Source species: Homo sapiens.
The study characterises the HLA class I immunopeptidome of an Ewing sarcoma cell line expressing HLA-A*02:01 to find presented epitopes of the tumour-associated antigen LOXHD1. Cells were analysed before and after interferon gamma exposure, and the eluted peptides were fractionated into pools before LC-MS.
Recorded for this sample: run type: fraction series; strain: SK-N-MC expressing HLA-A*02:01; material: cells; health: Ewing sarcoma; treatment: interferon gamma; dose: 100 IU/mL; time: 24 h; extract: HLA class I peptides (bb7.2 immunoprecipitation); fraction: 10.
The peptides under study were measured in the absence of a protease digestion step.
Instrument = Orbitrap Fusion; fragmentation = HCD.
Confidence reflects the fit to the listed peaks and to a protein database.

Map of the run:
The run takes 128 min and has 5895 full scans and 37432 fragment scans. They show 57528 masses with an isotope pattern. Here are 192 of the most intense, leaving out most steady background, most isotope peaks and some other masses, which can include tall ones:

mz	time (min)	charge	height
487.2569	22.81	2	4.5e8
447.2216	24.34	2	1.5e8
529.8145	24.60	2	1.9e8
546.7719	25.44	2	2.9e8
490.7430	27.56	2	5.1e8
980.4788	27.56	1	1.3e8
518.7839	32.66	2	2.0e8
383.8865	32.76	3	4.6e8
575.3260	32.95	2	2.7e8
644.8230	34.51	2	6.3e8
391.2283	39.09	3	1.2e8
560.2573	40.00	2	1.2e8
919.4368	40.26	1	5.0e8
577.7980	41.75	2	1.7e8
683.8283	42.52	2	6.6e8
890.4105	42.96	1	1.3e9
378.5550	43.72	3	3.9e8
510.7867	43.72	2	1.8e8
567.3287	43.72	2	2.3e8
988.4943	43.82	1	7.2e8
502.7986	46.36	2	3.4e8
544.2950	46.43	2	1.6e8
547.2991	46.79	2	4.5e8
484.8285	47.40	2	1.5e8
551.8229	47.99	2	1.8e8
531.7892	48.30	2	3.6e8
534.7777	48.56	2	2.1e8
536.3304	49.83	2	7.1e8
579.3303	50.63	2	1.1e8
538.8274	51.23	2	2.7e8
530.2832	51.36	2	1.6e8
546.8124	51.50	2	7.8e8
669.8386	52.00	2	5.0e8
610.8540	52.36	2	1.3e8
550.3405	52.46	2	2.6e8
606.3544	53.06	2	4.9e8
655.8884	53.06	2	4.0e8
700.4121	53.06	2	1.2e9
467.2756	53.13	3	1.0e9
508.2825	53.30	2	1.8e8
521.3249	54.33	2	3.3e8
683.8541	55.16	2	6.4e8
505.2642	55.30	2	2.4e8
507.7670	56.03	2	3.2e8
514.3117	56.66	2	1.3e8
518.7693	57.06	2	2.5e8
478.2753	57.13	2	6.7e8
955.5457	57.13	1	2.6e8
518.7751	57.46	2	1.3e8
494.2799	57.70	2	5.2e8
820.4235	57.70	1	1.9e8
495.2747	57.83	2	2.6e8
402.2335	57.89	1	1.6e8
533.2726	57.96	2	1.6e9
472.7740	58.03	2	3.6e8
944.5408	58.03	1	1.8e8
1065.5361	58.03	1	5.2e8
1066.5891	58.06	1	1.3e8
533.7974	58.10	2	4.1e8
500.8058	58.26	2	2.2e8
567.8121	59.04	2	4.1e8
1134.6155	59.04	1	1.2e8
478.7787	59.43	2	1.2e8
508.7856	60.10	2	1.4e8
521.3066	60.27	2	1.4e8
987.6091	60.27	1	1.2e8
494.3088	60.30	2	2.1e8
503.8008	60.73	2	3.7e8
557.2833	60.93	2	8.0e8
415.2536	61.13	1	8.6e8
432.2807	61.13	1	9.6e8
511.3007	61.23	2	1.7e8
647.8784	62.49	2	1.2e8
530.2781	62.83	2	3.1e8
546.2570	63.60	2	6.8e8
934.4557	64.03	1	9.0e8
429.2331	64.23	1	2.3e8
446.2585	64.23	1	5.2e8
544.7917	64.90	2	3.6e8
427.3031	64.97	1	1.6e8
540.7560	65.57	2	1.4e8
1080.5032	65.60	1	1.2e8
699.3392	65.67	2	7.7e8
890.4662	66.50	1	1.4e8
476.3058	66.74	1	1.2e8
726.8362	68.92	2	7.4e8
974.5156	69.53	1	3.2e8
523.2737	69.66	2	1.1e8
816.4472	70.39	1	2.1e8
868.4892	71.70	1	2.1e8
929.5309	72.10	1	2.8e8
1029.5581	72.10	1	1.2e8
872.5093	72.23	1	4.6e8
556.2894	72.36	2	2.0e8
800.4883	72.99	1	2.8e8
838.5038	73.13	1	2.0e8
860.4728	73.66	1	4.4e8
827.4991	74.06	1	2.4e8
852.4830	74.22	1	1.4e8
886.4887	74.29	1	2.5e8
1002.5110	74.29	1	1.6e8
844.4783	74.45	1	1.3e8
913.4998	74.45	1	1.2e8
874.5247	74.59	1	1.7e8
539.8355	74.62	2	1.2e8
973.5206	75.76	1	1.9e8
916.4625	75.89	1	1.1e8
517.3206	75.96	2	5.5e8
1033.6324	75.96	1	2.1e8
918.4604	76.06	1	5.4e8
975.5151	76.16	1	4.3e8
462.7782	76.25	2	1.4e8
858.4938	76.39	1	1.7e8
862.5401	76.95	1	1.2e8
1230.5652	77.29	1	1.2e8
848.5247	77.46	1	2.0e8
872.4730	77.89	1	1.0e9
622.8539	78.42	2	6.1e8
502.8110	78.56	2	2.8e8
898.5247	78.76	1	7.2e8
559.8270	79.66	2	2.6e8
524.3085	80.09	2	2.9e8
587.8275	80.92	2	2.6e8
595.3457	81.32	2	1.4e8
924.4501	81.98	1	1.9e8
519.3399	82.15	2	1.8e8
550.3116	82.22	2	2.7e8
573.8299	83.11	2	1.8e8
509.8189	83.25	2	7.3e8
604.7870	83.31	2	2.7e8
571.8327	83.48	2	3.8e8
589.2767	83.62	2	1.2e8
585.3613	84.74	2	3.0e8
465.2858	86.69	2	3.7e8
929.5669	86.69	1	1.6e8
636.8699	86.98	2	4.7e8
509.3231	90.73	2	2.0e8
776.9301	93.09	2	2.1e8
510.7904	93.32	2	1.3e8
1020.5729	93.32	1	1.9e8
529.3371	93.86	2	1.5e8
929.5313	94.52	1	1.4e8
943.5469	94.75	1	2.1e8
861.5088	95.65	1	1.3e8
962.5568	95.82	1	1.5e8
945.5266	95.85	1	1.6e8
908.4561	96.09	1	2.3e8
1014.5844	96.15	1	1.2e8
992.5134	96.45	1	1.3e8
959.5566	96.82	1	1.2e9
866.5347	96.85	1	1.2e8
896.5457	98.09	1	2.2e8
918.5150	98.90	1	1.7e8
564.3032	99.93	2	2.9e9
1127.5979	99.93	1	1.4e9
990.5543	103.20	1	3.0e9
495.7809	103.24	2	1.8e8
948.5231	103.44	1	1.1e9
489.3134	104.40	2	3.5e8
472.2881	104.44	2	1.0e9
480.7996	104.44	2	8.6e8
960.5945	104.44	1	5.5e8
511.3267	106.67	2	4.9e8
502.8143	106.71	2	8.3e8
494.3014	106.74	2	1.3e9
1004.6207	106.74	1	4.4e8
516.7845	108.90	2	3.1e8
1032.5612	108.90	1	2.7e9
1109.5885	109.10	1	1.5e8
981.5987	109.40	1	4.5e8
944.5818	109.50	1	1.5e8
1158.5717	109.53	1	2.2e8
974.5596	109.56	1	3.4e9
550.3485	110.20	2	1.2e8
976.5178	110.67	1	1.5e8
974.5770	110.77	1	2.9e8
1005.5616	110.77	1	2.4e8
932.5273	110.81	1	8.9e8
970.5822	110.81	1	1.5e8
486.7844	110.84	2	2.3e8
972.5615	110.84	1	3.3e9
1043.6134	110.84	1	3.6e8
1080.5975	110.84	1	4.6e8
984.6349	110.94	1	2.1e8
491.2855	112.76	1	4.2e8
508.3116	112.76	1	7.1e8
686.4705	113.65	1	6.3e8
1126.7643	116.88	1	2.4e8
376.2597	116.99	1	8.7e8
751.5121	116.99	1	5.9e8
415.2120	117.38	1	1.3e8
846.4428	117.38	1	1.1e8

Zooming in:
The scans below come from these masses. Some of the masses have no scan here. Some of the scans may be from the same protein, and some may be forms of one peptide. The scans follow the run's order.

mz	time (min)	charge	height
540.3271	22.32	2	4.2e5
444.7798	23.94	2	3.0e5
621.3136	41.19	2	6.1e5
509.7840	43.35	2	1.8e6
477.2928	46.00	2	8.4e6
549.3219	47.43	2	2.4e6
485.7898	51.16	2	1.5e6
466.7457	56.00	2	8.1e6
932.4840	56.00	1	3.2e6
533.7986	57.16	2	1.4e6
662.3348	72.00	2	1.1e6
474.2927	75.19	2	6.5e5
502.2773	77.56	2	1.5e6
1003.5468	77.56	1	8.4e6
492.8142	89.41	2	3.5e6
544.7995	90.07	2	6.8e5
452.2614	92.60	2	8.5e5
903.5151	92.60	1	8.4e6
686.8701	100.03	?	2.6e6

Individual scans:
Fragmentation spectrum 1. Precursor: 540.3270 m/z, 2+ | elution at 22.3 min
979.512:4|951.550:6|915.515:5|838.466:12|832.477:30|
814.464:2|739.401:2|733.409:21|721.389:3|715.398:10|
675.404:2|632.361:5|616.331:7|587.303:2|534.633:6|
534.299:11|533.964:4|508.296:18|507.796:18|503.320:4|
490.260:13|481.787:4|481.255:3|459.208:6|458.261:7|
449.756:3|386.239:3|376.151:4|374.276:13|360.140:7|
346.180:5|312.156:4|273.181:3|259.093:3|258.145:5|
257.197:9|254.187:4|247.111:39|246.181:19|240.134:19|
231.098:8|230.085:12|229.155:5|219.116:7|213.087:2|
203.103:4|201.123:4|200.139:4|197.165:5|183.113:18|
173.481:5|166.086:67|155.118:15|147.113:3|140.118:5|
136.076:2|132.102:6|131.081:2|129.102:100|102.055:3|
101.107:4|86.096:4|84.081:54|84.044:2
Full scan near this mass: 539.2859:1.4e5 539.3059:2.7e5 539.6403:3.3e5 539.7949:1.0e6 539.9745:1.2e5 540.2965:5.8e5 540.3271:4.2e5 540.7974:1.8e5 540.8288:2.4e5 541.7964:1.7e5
ID: KIYTEAKKV, 90%
Source protein: Histone H1.10 (H1-10, Q92522)
Peak identities:
246.181	y2
374.276	y3
675.404	y6
838.466	y7
951.550	y8
481.787	b8^2
229.155	y2-NH3
101.107	a1
84.044	immonium E-H2O
84.081	immonium K-NH3
86.096	immonium L/I
102.055	immonium E
136.076	immonium Y
Further peaks fit a co-eluting peptide: VM[+15.9949]VTEEKKV, charge 2, m/z 539.79; its peaks: b2 247.111, b3 346.180, y4 503.320, y5 632.361, y6 733.409, y7 832.477, y8 979.512

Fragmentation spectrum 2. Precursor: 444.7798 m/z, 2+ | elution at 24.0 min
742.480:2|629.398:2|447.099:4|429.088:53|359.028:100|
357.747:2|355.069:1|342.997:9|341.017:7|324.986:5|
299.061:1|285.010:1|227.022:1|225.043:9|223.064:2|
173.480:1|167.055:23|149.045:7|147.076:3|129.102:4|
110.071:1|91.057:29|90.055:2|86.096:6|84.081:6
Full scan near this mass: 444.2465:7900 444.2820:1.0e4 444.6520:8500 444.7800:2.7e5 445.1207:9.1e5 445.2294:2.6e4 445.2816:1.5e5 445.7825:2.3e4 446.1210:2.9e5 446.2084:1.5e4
ID: KVKSSVIGA, 90%
Source protein: Phosducin-like protein (PDCL, Q13371)
Peak identities:
90.055	y1
147.076	y2
629.398	b6
742.480	b7
84.081	immonium K-NH3
86.096	immonium L/I

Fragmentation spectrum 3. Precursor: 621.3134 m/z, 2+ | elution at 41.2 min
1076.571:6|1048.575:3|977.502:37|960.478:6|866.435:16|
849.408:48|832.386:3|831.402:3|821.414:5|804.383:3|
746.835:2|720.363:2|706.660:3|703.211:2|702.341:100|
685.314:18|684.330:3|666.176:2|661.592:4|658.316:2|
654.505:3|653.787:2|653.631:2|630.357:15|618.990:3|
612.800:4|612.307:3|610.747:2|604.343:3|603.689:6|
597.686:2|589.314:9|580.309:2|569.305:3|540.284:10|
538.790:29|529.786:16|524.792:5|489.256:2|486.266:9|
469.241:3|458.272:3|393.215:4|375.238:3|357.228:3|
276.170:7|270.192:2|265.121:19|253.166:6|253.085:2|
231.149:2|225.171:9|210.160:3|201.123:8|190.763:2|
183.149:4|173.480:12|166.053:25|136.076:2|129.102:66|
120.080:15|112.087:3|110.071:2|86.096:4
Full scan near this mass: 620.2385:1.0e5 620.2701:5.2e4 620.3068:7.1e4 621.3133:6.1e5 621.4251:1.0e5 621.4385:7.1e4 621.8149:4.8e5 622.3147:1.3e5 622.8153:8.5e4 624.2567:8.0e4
ID: RLSETDFKVM[+15.9949], 99%
Source protein: Pre-mRNA-splicing regulator WTAP (WTAP, Q15007)
Peak identities:
166.053	y1
265.121	y2
393.215	y3
540.284	y4
270.192	b2
357.228	b3
486.266	b4
702.341	b6
849.408	b7
977.502	b8
489.256	b8^2
1076.571	b9
538.790	b9^2
201.123	y2-CH4SO
253.166	b2-NH3
469.241	b4-NH3
569.305	b5-H2O
684.330	b6-H2O
685.314	b6-NH3
831.402	b7-H2O
832.386	b7-NH3
960.478	b8-NH3
529.786	b9-H2O^2
458.272	a4
821.414	a7
1048.575	a9
589.314	parent-CH4SO^2
612.307	parent-H2O^2
612.800	parent-NH3^2
276.170	internal FK
375.238	internal FKV
86.096	immonium L/I
112.087	immonium R-NH3
120.080	immonium F

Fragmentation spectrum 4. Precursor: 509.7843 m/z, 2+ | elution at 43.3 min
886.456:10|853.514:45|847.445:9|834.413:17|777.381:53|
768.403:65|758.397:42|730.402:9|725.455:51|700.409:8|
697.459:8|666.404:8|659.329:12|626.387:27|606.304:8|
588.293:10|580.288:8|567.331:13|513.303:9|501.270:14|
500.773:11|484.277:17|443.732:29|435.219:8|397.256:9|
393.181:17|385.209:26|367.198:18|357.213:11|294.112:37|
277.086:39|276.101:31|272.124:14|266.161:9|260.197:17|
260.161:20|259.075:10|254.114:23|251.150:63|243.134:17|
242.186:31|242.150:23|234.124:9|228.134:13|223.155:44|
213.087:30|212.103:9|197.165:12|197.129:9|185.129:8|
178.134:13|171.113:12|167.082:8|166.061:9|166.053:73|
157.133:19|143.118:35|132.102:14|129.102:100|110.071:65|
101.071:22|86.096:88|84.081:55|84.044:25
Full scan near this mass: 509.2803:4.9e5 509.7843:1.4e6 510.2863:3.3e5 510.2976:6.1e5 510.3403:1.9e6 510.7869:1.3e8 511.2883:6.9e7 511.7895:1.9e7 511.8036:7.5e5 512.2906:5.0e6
ID: KLPSSIVQM[+15.9949], 99%
Source protein: Proline-rich protein 5-like (PRR5L, Q6MZQ0)
Peak identities:
166.053	y1
294.112	y2
393.181	y3
777.381	y7
242.186	b2
513.303	b5
626.387	b6
725.455	b7
853.514	b8
276.101	y2-H2O
277.086	y2-NH3
697.459	a7
501.270	parent-NH3^2
254.114	internal PSS-H2O
272.124	internal PSS
385.209	internal LPSS
484.277	internal PSSIV
84.044	immonium Q-NH3
84.081	immonium K-NH3
86.096	immonium L/I
101.071	immonium Q

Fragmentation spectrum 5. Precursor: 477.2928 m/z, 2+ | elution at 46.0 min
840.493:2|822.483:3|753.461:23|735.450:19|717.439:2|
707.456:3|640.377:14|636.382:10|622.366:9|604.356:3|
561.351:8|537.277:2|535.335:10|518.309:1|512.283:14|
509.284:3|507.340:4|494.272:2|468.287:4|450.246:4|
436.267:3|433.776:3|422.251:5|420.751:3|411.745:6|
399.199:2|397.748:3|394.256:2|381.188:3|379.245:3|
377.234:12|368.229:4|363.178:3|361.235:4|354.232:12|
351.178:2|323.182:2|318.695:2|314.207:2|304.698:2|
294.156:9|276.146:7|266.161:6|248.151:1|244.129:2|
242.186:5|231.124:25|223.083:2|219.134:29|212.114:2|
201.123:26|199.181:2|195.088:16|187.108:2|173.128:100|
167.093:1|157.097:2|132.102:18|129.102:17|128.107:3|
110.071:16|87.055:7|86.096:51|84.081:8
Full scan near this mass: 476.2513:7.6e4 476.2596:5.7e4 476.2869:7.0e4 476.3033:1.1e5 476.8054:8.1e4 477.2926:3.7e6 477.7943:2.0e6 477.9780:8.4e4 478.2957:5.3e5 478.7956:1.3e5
ID: SLLKHGVSL, 99%
Source protein: Inhibitor of Bruton tyrosine kinase (IBTK, Q9P2D0)
Peak identities:
132.102	y1
219.134	y2
512.283	y5
640.377	y6
753.461	y7
377.234	y7^2
433.776	y8^2
201.123	b2
314.207	b3
636.382	b6
318.695	b6^2
735.450	b7
368.229	b7^2
822.483	b8
411.745	b8^2
494.272	y5-H2O
622.366	y6-H2O
561.351	b5-H2O
717.439	b7-H2O
173.128	a2
707.456	a7
468.287	parent-H2O^2
129.102	internal GV-CO
157.097	internal GV
167.093	internal HG-CO
187.108	internal VS
195.088	internal HG
242.186	internal LK
244.129	internal GVS
266.161	internal KH
294.156	internal HGV
323.182	internal KHG
379.245	internal LKH
381.188	internal HGVS
422.251	internal KHGV
436.267	internal LKHG
84.081	immonium K-NH3
86.096	immonium L/I
110.071	immonium H

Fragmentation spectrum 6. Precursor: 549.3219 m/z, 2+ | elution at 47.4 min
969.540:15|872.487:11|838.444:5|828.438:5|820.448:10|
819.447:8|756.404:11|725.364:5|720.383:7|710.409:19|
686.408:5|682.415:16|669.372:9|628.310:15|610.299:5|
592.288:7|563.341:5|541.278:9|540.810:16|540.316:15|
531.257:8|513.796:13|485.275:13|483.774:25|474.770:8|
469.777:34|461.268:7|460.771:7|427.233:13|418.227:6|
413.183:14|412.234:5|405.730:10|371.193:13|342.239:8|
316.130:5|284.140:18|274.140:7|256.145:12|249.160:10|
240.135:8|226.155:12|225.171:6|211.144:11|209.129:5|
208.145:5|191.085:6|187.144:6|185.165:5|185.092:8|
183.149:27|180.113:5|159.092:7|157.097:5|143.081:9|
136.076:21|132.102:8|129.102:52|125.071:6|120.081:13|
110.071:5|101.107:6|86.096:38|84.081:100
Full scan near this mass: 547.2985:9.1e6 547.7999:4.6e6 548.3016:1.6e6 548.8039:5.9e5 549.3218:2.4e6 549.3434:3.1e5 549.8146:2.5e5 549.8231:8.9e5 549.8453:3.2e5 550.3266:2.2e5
ID: KPWEKSPIL, 99%
Source protein: Inhibitor of Bruton tyrosine kinase (IBTK, Q9P2D0)
Peak identities:
132.102	y1
342.239	y3
686.408	y6
872.487	y7
969.540	y8
485.275	y8^2
226.155	b2
412.234	b3
541.278	b4
669.372	b5
756.404	b6
427.233	b7^2
483.774	b8^2
208.145	b2-H2O
209.129	b2-NH3
418.227	b7-H2O^2
474.770	b8-H2O^2
101.107	a1
540.316	parent-H2O^2
540.810	parent-NH3^2
413.183	internal PWE
531.257	internal WEKS
628.310	internal PWEKS
725.364	internal PWEKSP
84.081	immonium K-NH3
86.096	immonium L/I
159.092	immonium W

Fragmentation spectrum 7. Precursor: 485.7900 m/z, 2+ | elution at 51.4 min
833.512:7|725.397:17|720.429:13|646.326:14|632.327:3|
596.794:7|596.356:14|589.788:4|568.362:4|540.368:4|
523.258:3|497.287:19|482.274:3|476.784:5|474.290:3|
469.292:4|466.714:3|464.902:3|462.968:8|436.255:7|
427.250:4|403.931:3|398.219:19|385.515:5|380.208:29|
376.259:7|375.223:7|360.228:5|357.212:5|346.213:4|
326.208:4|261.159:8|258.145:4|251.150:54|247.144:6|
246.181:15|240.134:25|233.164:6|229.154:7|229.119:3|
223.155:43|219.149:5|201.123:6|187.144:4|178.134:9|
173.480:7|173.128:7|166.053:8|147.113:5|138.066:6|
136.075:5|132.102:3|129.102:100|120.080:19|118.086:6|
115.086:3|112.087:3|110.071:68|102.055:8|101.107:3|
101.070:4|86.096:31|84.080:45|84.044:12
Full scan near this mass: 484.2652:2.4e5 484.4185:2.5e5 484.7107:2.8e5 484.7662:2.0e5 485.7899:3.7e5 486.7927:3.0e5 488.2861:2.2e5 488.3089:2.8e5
ID: HLFVVEKV, 99%
Source protein: Inhibitor of Bruton tyrosine kinase (IBTK, Q9P2D0)
Peak identities:
118.086	y1
246.181	y2
375.223	y3
474.290	y4
720.429	y6
833.512	y7
251.150	b2
398.219	b3
497.287	b4
596.356	b5
725.397	b6
427.250	b7^2
229.154	y2-NH3
357.212	y3-H2O
380.208	b3-H2O
223.155	a2
469.292	a4
568.362	a5
476.784	parent-H2O^2
201.123	internal VE-CO
219.149	internal FV-CO
229.119	internal VE
233.164	internal LF-CO
240.134	internal EK-H2O
247.144	internal FV
258.145	internal EK
261.159	internal LF
346.213	internal FVV
360.228	internal LFV
84.044	immonium E-H2O
84.080	immonium K-NH3
86.096	immonium L/I
101.107	immonium K
102.055	immonium E
110.071	immonium H
120.080	immonium F

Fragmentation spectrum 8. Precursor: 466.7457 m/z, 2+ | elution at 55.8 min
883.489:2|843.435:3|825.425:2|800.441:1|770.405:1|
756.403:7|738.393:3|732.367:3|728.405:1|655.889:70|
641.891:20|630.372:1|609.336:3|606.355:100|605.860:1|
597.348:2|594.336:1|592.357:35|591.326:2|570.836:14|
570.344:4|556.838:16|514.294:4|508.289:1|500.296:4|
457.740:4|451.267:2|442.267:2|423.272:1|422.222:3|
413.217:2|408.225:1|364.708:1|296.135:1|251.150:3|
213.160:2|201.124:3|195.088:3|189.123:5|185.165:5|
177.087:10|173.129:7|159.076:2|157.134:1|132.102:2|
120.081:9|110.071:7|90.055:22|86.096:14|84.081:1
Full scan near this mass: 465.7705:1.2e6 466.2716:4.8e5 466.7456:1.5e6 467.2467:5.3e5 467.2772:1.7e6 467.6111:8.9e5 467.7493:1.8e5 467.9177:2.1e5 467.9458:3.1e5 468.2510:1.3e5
ID: SLLHGTFSA, 99%
Source protein: tRNA (adenine(58)-N(1))-methyltransferase non-catalytic subunit TRM6 (TRMT6, Q9UJA5)
Peak identities:
90.055	y1
177.087	y2
732.367	y7
201.124	b2
451.267	b4
508.289	b5
609.336	b6
756.403	b7
843.435	b8
422.222	b8^2
159.076	y2-H2O
591.326	b6-H2O
738.393	b7-H2O
825.425	b8-H2O
413.217	b8-H2O^2
173.129	a2
423.272	a4
728.405	a7
457.740	parent-H2O^2
296.135	internal HGT
86.096	immonium L/I
110.071	immonium H
120.081	immonium F

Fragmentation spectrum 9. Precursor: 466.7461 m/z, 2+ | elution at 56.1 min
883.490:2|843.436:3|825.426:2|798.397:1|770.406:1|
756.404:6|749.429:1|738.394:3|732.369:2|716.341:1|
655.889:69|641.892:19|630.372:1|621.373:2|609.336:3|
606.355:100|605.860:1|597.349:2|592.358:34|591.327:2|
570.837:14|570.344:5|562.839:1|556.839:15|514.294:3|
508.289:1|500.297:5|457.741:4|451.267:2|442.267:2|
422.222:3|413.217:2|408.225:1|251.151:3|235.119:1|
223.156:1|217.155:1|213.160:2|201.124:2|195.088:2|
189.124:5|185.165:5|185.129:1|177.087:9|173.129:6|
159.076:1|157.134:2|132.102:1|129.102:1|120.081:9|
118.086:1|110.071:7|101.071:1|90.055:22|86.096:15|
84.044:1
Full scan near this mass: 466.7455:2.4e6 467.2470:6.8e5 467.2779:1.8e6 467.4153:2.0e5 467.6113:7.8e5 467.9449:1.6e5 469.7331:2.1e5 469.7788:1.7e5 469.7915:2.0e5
Same precursor as scan 8 and at about the same time. Recurring here: that scan's b5, b6, b7, b8, b8^2, y1, y2 and y7.
ID: SLLHGTFSA, 99%
Source protein: tRNA (adenine(58)-N(1))-methyltransferase non-catalytic subunit TRM6 (TRMT6, Q9UJA5)
Peak identities:
90.055	y1
177.087	y2
732.369	y7
201.124	b2
451.267	b4
508.289	b5
609.336	b6
756.404	b7
843.436	b8
422.222	b8^2
159.076	y2-H2O
591.327	b6-H2O
738.394	b7-H2O
825.426	b8-H2O
413.217	b8-H2O^2
173.129	a2
457.741	parent-H2O^2
86.096	immonium L/I
110.071	immonium H
120.081	immonium F

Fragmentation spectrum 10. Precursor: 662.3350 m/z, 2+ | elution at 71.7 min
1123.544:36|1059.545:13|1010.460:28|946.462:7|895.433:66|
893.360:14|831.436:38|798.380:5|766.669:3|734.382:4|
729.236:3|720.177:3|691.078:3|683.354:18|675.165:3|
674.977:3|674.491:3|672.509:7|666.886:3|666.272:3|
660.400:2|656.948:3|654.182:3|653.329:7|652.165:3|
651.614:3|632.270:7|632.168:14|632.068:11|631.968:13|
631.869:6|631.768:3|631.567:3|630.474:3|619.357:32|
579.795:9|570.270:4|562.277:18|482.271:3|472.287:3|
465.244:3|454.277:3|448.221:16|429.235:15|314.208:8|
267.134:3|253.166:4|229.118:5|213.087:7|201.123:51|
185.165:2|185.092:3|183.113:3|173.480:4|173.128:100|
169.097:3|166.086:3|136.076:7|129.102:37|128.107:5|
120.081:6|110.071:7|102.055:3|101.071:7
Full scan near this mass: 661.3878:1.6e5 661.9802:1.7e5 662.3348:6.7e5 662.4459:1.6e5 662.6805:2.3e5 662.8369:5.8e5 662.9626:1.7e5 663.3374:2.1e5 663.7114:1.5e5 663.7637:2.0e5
ID: TVLDPDLRM[+15.9949]TF, 99%
Source protein: Protein SDA1 homolog (SDAD1, Q9NVU7)
Peak identities:
166.086	y1
267.134	y2
570.270	y4
683.354	y5
798.380	y6
895.433	y7
448.221	y7^2
1010.460	y8
1123.544	y9
562.277	y9^2
201.123	b2
314.208	b3
429.235	b4
579.795	b10^2
619.357	y5-CH4SO
734.382	y6-CH4SO
831.436	y7-CH4SO
946.462	y8-CH4SO
1059.545	y9-CH4SO
183.113	b2-H2O
173.128	a2
653.329	parent-H2O^2
185.092	internal DP-CO
213.087	internal DP
229.118	internal LD
482.271	internal PDLR
120.081	immonium F

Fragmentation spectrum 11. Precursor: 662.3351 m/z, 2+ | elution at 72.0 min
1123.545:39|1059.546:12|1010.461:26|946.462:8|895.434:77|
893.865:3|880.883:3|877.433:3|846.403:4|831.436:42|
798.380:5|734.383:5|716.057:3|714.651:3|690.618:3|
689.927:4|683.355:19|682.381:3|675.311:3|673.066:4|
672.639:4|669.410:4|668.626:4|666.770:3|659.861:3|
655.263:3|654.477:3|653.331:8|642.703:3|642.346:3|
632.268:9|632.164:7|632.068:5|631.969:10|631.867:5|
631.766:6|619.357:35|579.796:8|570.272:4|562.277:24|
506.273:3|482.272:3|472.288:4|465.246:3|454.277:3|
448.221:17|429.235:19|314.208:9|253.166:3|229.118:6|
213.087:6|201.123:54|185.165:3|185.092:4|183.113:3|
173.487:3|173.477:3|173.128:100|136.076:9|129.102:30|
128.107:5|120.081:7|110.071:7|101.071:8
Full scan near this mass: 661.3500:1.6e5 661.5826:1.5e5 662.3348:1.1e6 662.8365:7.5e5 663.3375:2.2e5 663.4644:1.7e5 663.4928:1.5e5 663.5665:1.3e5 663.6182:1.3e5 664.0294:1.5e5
Same precursor as scan 10 and at about the same time. Recurring here: that scan's y4, y5, y6, y7, y7^2, y8, y9 and y9^2.
ID: TVLDPDLRM[+15.9949]TF, 99%
Source protein: Protein SDA1 homolog (SDAD1, Q9NVU7)
Peak identities:
570.272	y4
683.355	y5
798.380	y6
895.434	y7
448.221	y7^2
1010.461	y8
1123.545	y9
562.277	y9^2
201.123	b2
314.208	b3
429.235	b4
579.796	b10^2
506.273	y4-CH4SO
619.357	y5-CH4SO
734.383	y6-CH4SO
831.436	y7-CH4SO
946.462	y8-CH4SO
1059.546	y9-CH4SO
183.113	b2-H2O
173.128	a2
653.331	parent-H2O^2
185.092	internal DP-CO
213.087	internal DP
229.118	internal LD
482.272	internal PDLR
120.081	immonium F

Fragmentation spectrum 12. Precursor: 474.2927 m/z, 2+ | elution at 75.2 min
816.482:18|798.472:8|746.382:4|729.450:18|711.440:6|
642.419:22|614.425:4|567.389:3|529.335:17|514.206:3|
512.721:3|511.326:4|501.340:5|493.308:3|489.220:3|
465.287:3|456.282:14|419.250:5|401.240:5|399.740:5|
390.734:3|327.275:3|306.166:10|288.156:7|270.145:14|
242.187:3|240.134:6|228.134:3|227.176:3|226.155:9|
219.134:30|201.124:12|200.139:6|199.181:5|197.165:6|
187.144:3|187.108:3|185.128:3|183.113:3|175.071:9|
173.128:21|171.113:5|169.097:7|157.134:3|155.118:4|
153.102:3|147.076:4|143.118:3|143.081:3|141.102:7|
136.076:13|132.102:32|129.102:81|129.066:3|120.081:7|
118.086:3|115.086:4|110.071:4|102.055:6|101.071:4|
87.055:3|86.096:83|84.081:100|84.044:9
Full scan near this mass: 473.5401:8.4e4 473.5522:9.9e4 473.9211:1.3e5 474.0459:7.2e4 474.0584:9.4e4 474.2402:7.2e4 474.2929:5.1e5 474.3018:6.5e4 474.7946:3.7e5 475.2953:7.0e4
ID: KISSILSSL, 99%
Source protein: Regulation of nuclear pre-mRNA domain-containing protein 2 (RPRD2, Q5VT52)
Peak identities:
132.102	y1
219.134	y2
306.166	y3
419.250	y4
242.187	b2
529.335	b5
642.419	b6
729.450	b7
816.482	b8
201.124	y2-H2O
288.156	y3-H2O
401.240	y4-H2O
511.326	b5-H2O
711.440	b7-H2O
798.472	b8-H2O
399.740	b8-H2O^2
501.340	a5
614.425	a6
465.287	parent-H2O^2
147.076	internal SS-CO
175.071	internal SS
199.181	internal IL-CO
227.176	internal IL
84.081	immonium K-NH3
86.096	immonium L/I

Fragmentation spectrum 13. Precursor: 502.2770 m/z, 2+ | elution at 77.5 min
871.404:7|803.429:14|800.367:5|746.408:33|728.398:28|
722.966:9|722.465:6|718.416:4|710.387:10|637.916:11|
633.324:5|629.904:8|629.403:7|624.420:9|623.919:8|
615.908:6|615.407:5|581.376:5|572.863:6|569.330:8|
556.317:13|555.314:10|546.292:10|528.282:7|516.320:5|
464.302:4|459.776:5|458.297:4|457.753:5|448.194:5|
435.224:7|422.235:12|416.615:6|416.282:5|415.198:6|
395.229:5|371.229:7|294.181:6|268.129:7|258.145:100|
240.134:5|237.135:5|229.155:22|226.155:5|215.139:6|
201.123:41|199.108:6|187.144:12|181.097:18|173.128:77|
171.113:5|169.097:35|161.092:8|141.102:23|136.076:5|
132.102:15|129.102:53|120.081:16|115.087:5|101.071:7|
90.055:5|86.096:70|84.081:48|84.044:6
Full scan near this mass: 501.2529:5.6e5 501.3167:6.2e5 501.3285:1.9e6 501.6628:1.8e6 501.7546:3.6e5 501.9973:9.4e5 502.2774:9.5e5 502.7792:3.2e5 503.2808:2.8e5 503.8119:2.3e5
ID: TVFSPTLPAA, 99%
Source protein: Zinc finger CCCH-type antiviral protein 1 (ZC3HAV1, Q7Z2W4)
Peak identities:
90.055	y1
161.092	y2
258.145	y3
371.229	y4
569.330	y6
803.429	y8
201.123	b2
435.224	b4
633.324	b6
746.408	b7
240.134	y3-H2O
728.398	b7-H2O
173.128	a2
718.416	a7
141.102	internal PA-CO
169.097	internal PA
171.113	internal PT-CO
181.097	internal PT-H2O
187.144	internal TL-CO
199.108	internal PT
215.139	internal TL
86.096	immonium L/I
120.081	immonium F

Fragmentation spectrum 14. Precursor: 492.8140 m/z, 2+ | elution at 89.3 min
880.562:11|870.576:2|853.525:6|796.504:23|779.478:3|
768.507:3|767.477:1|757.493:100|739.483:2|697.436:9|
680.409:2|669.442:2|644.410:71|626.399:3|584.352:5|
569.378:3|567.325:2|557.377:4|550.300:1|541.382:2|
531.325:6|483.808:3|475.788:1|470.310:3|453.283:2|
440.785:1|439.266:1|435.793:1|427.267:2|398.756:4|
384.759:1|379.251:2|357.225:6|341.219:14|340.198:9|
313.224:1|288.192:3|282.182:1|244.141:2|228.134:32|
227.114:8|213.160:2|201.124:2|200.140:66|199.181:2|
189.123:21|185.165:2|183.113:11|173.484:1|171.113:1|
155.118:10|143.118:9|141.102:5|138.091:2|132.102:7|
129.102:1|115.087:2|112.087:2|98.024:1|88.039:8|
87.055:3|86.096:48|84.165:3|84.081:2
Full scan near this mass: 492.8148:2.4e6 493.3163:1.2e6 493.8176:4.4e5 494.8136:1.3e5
ID: NLISRLVGI, 99%
Source protein: Protein SDA1 homolog (SDAD1, Q9NVU7)
Peak identities:
132.102	y1
189.123	y2
288.192	y3
557.377	y5
644.410	y6
757.493	y7
379.251	y7^2
870.576	y8
435.793	y8^2
228.134	b2
341.219	b3
584.352	b5
697.436	b6
796.504	b7
398.756	b7^2
853.525	b8
427.267	b8^2
171.113	y2-H2O
626.399	y6-H2O
739.483	y7-H2O
567.325	b5-NH3
680.409	b6-NH3
779.478	b7-NH3
87.055	a1
200.140	a2
313.224	a3
669.442	a6
768.507	a7
483.808	parent-H2O^2
183.113	internal IS-H2O
185.165	internal LV-CO
201.124	internal IS
213.160	internal LV
244.141	internal SR
357.225	internal ISR
470.310	internal LISR
86.096	immonium L/I
112.087	immonium R-NH3

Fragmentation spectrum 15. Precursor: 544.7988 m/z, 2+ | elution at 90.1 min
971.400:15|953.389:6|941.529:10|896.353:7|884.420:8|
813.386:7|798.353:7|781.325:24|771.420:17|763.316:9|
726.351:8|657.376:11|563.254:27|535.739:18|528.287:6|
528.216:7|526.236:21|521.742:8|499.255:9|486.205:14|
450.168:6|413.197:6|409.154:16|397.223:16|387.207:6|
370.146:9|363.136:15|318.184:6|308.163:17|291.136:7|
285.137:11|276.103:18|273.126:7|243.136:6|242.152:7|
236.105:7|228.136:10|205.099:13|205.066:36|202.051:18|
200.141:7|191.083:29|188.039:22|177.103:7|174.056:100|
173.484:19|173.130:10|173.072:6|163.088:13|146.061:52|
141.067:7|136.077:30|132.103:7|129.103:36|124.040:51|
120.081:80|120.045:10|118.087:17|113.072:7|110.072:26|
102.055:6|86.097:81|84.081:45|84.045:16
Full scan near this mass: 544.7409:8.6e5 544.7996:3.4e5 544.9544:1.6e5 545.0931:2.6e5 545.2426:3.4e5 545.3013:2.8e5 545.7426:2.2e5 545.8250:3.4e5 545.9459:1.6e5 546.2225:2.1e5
ID: FGLNIFHQL, 99%
Source protein: Inhibitor of Bruton tyrosine kinase (IBTK, Q9P2D0)
Peak identities:
132.103	y1
397.223	y3
657.376	y5
771.420	y6
941.529	y8
205.099	b2
318.184	b3
242.152	y2-H2O
243.136	y2-NH3
528.287	b5-NH3
177.103	a2
413.197	internal FHQ
84.045	immonium Q-NH3
86.097	immonium L/I
110.072	immonium H
120.081	immonium F

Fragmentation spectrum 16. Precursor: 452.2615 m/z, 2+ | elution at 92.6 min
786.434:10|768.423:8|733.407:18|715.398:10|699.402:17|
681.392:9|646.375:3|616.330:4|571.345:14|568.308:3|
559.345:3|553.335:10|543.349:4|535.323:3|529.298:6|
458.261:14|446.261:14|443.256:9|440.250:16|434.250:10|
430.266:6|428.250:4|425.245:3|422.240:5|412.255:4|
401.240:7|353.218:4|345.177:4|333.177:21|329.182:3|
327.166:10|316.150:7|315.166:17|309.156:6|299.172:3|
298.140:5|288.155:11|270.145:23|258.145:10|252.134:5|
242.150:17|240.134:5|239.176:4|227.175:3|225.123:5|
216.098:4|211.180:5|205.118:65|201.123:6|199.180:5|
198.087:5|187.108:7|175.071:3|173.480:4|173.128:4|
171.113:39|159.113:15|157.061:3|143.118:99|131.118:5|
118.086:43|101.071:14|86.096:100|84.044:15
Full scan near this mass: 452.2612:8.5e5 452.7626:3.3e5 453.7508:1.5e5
ID: GLSSLLQSV, 99%
Source protein: Regulation of nuclear pre-mRNA domain-containing protein 2 (RPRD2, Q5VT52)
Peak identities:
118.086	y1
205.118	y2
333.177	y3
446.261	y4
559.345	y5
646.375	y6
733.407	y7
171.113	b2
258.145	b3
345.177	b4
458.261	b5
571.345	b6
699.402	b7
786.434	b8
187.108	y2-H2O
315.166	y3-H2O
316.150	y3-NH3
428.250	y4-H2O
715.398	y7-H2O
240.134	b3-H2O
327.166	b4-H2O
440.250	b5-H2O
553.335	b6-H2O
681.392	b7-H2O
768.423	b8-H2O
143.118	a2
430.266	a5
543.349	a6
443.256	parent-H2O^2
157.061	internal SS-H2O
173.128	internal LS-CO
175.071	internal SS
198.087	internal QS-H2O
199.180	internal LL-CO
201.123	internal LS
216.098	internal QS
227.175	internal LL
242.150	internal LQ
270.145	internal LSS-H2O
288.155	internal LSS
329.182	internal LQS
401.240	internal LSSL
84.044	immonium Q-NH3
86.096	immonium L/I
101.071	immonium Q

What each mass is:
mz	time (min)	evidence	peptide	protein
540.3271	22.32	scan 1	KIYTEAKKV	H1-10
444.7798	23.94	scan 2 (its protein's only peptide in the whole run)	KVKSSVIGA	PDCL (rests on one peptide)
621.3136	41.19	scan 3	RLSETDFKVM[+15.9949]	WTAP
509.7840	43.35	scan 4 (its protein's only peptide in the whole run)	KLPSSIVQM[+15.9949]	PRR5L (rests on one peptide)
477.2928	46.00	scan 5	SLLKHGVSL	IBTK
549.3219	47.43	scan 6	KPWEKSPIL	IBTK
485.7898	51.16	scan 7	HLFVVEKV	IBTK
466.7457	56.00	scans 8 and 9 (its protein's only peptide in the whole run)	SLLHGTFSA	TRMT6 (rests on one peptide)
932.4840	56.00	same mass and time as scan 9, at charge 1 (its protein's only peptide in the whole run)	SLLHGTFSA	TRMT6 (rests on one peptide)
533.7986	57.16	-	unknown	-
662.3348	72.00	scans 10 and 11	TVLDPDLRM[+15.9949]TF	SDAD1
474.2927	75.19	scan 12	KISSILSSL	RPRD2
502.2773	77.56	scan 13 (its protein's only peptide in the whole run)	TVFSPTLPAA	ZC3HAV1 (rests on one peptide)
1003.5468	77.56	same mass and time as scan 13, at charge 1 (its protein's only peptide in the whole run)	TVFSPTLPAA	ZC3HAV1 (rests on one peptide)
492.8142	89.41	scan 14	NLISRLVGI	SDAD1
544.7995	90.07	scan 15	FGLNIFHQL	IBTK
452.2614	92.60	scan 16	GLSSLLQSV	RPRD2
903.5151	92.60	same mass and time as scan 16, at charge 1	GLSSLLQSV	RPRD2
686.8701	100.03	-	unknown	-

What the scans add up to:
- Scans 5, 6, 7 and 15: 4 peptides of Inhibitor of Bruton tyrosine kinase (IBTK, Q9P2D0). These scans cover residues 104-112, 253-261, 616-623 and 1078-1086 of its 1353 residues.
- Scans 10, 11 and 14: 2 peptides of Protein SDA1 homolog (SDAD1, Q9NVU7). These scans cover residues 90-100 and 319-327 of its 687 residues.
- Scans 12 and 16: 2 peptides of Regulation of nuclear pre-mRNA domain-containing protein 2 (RPRD2, Q5VT52). These scans cover residues 455-463 and 538-546 of its 1461 residues.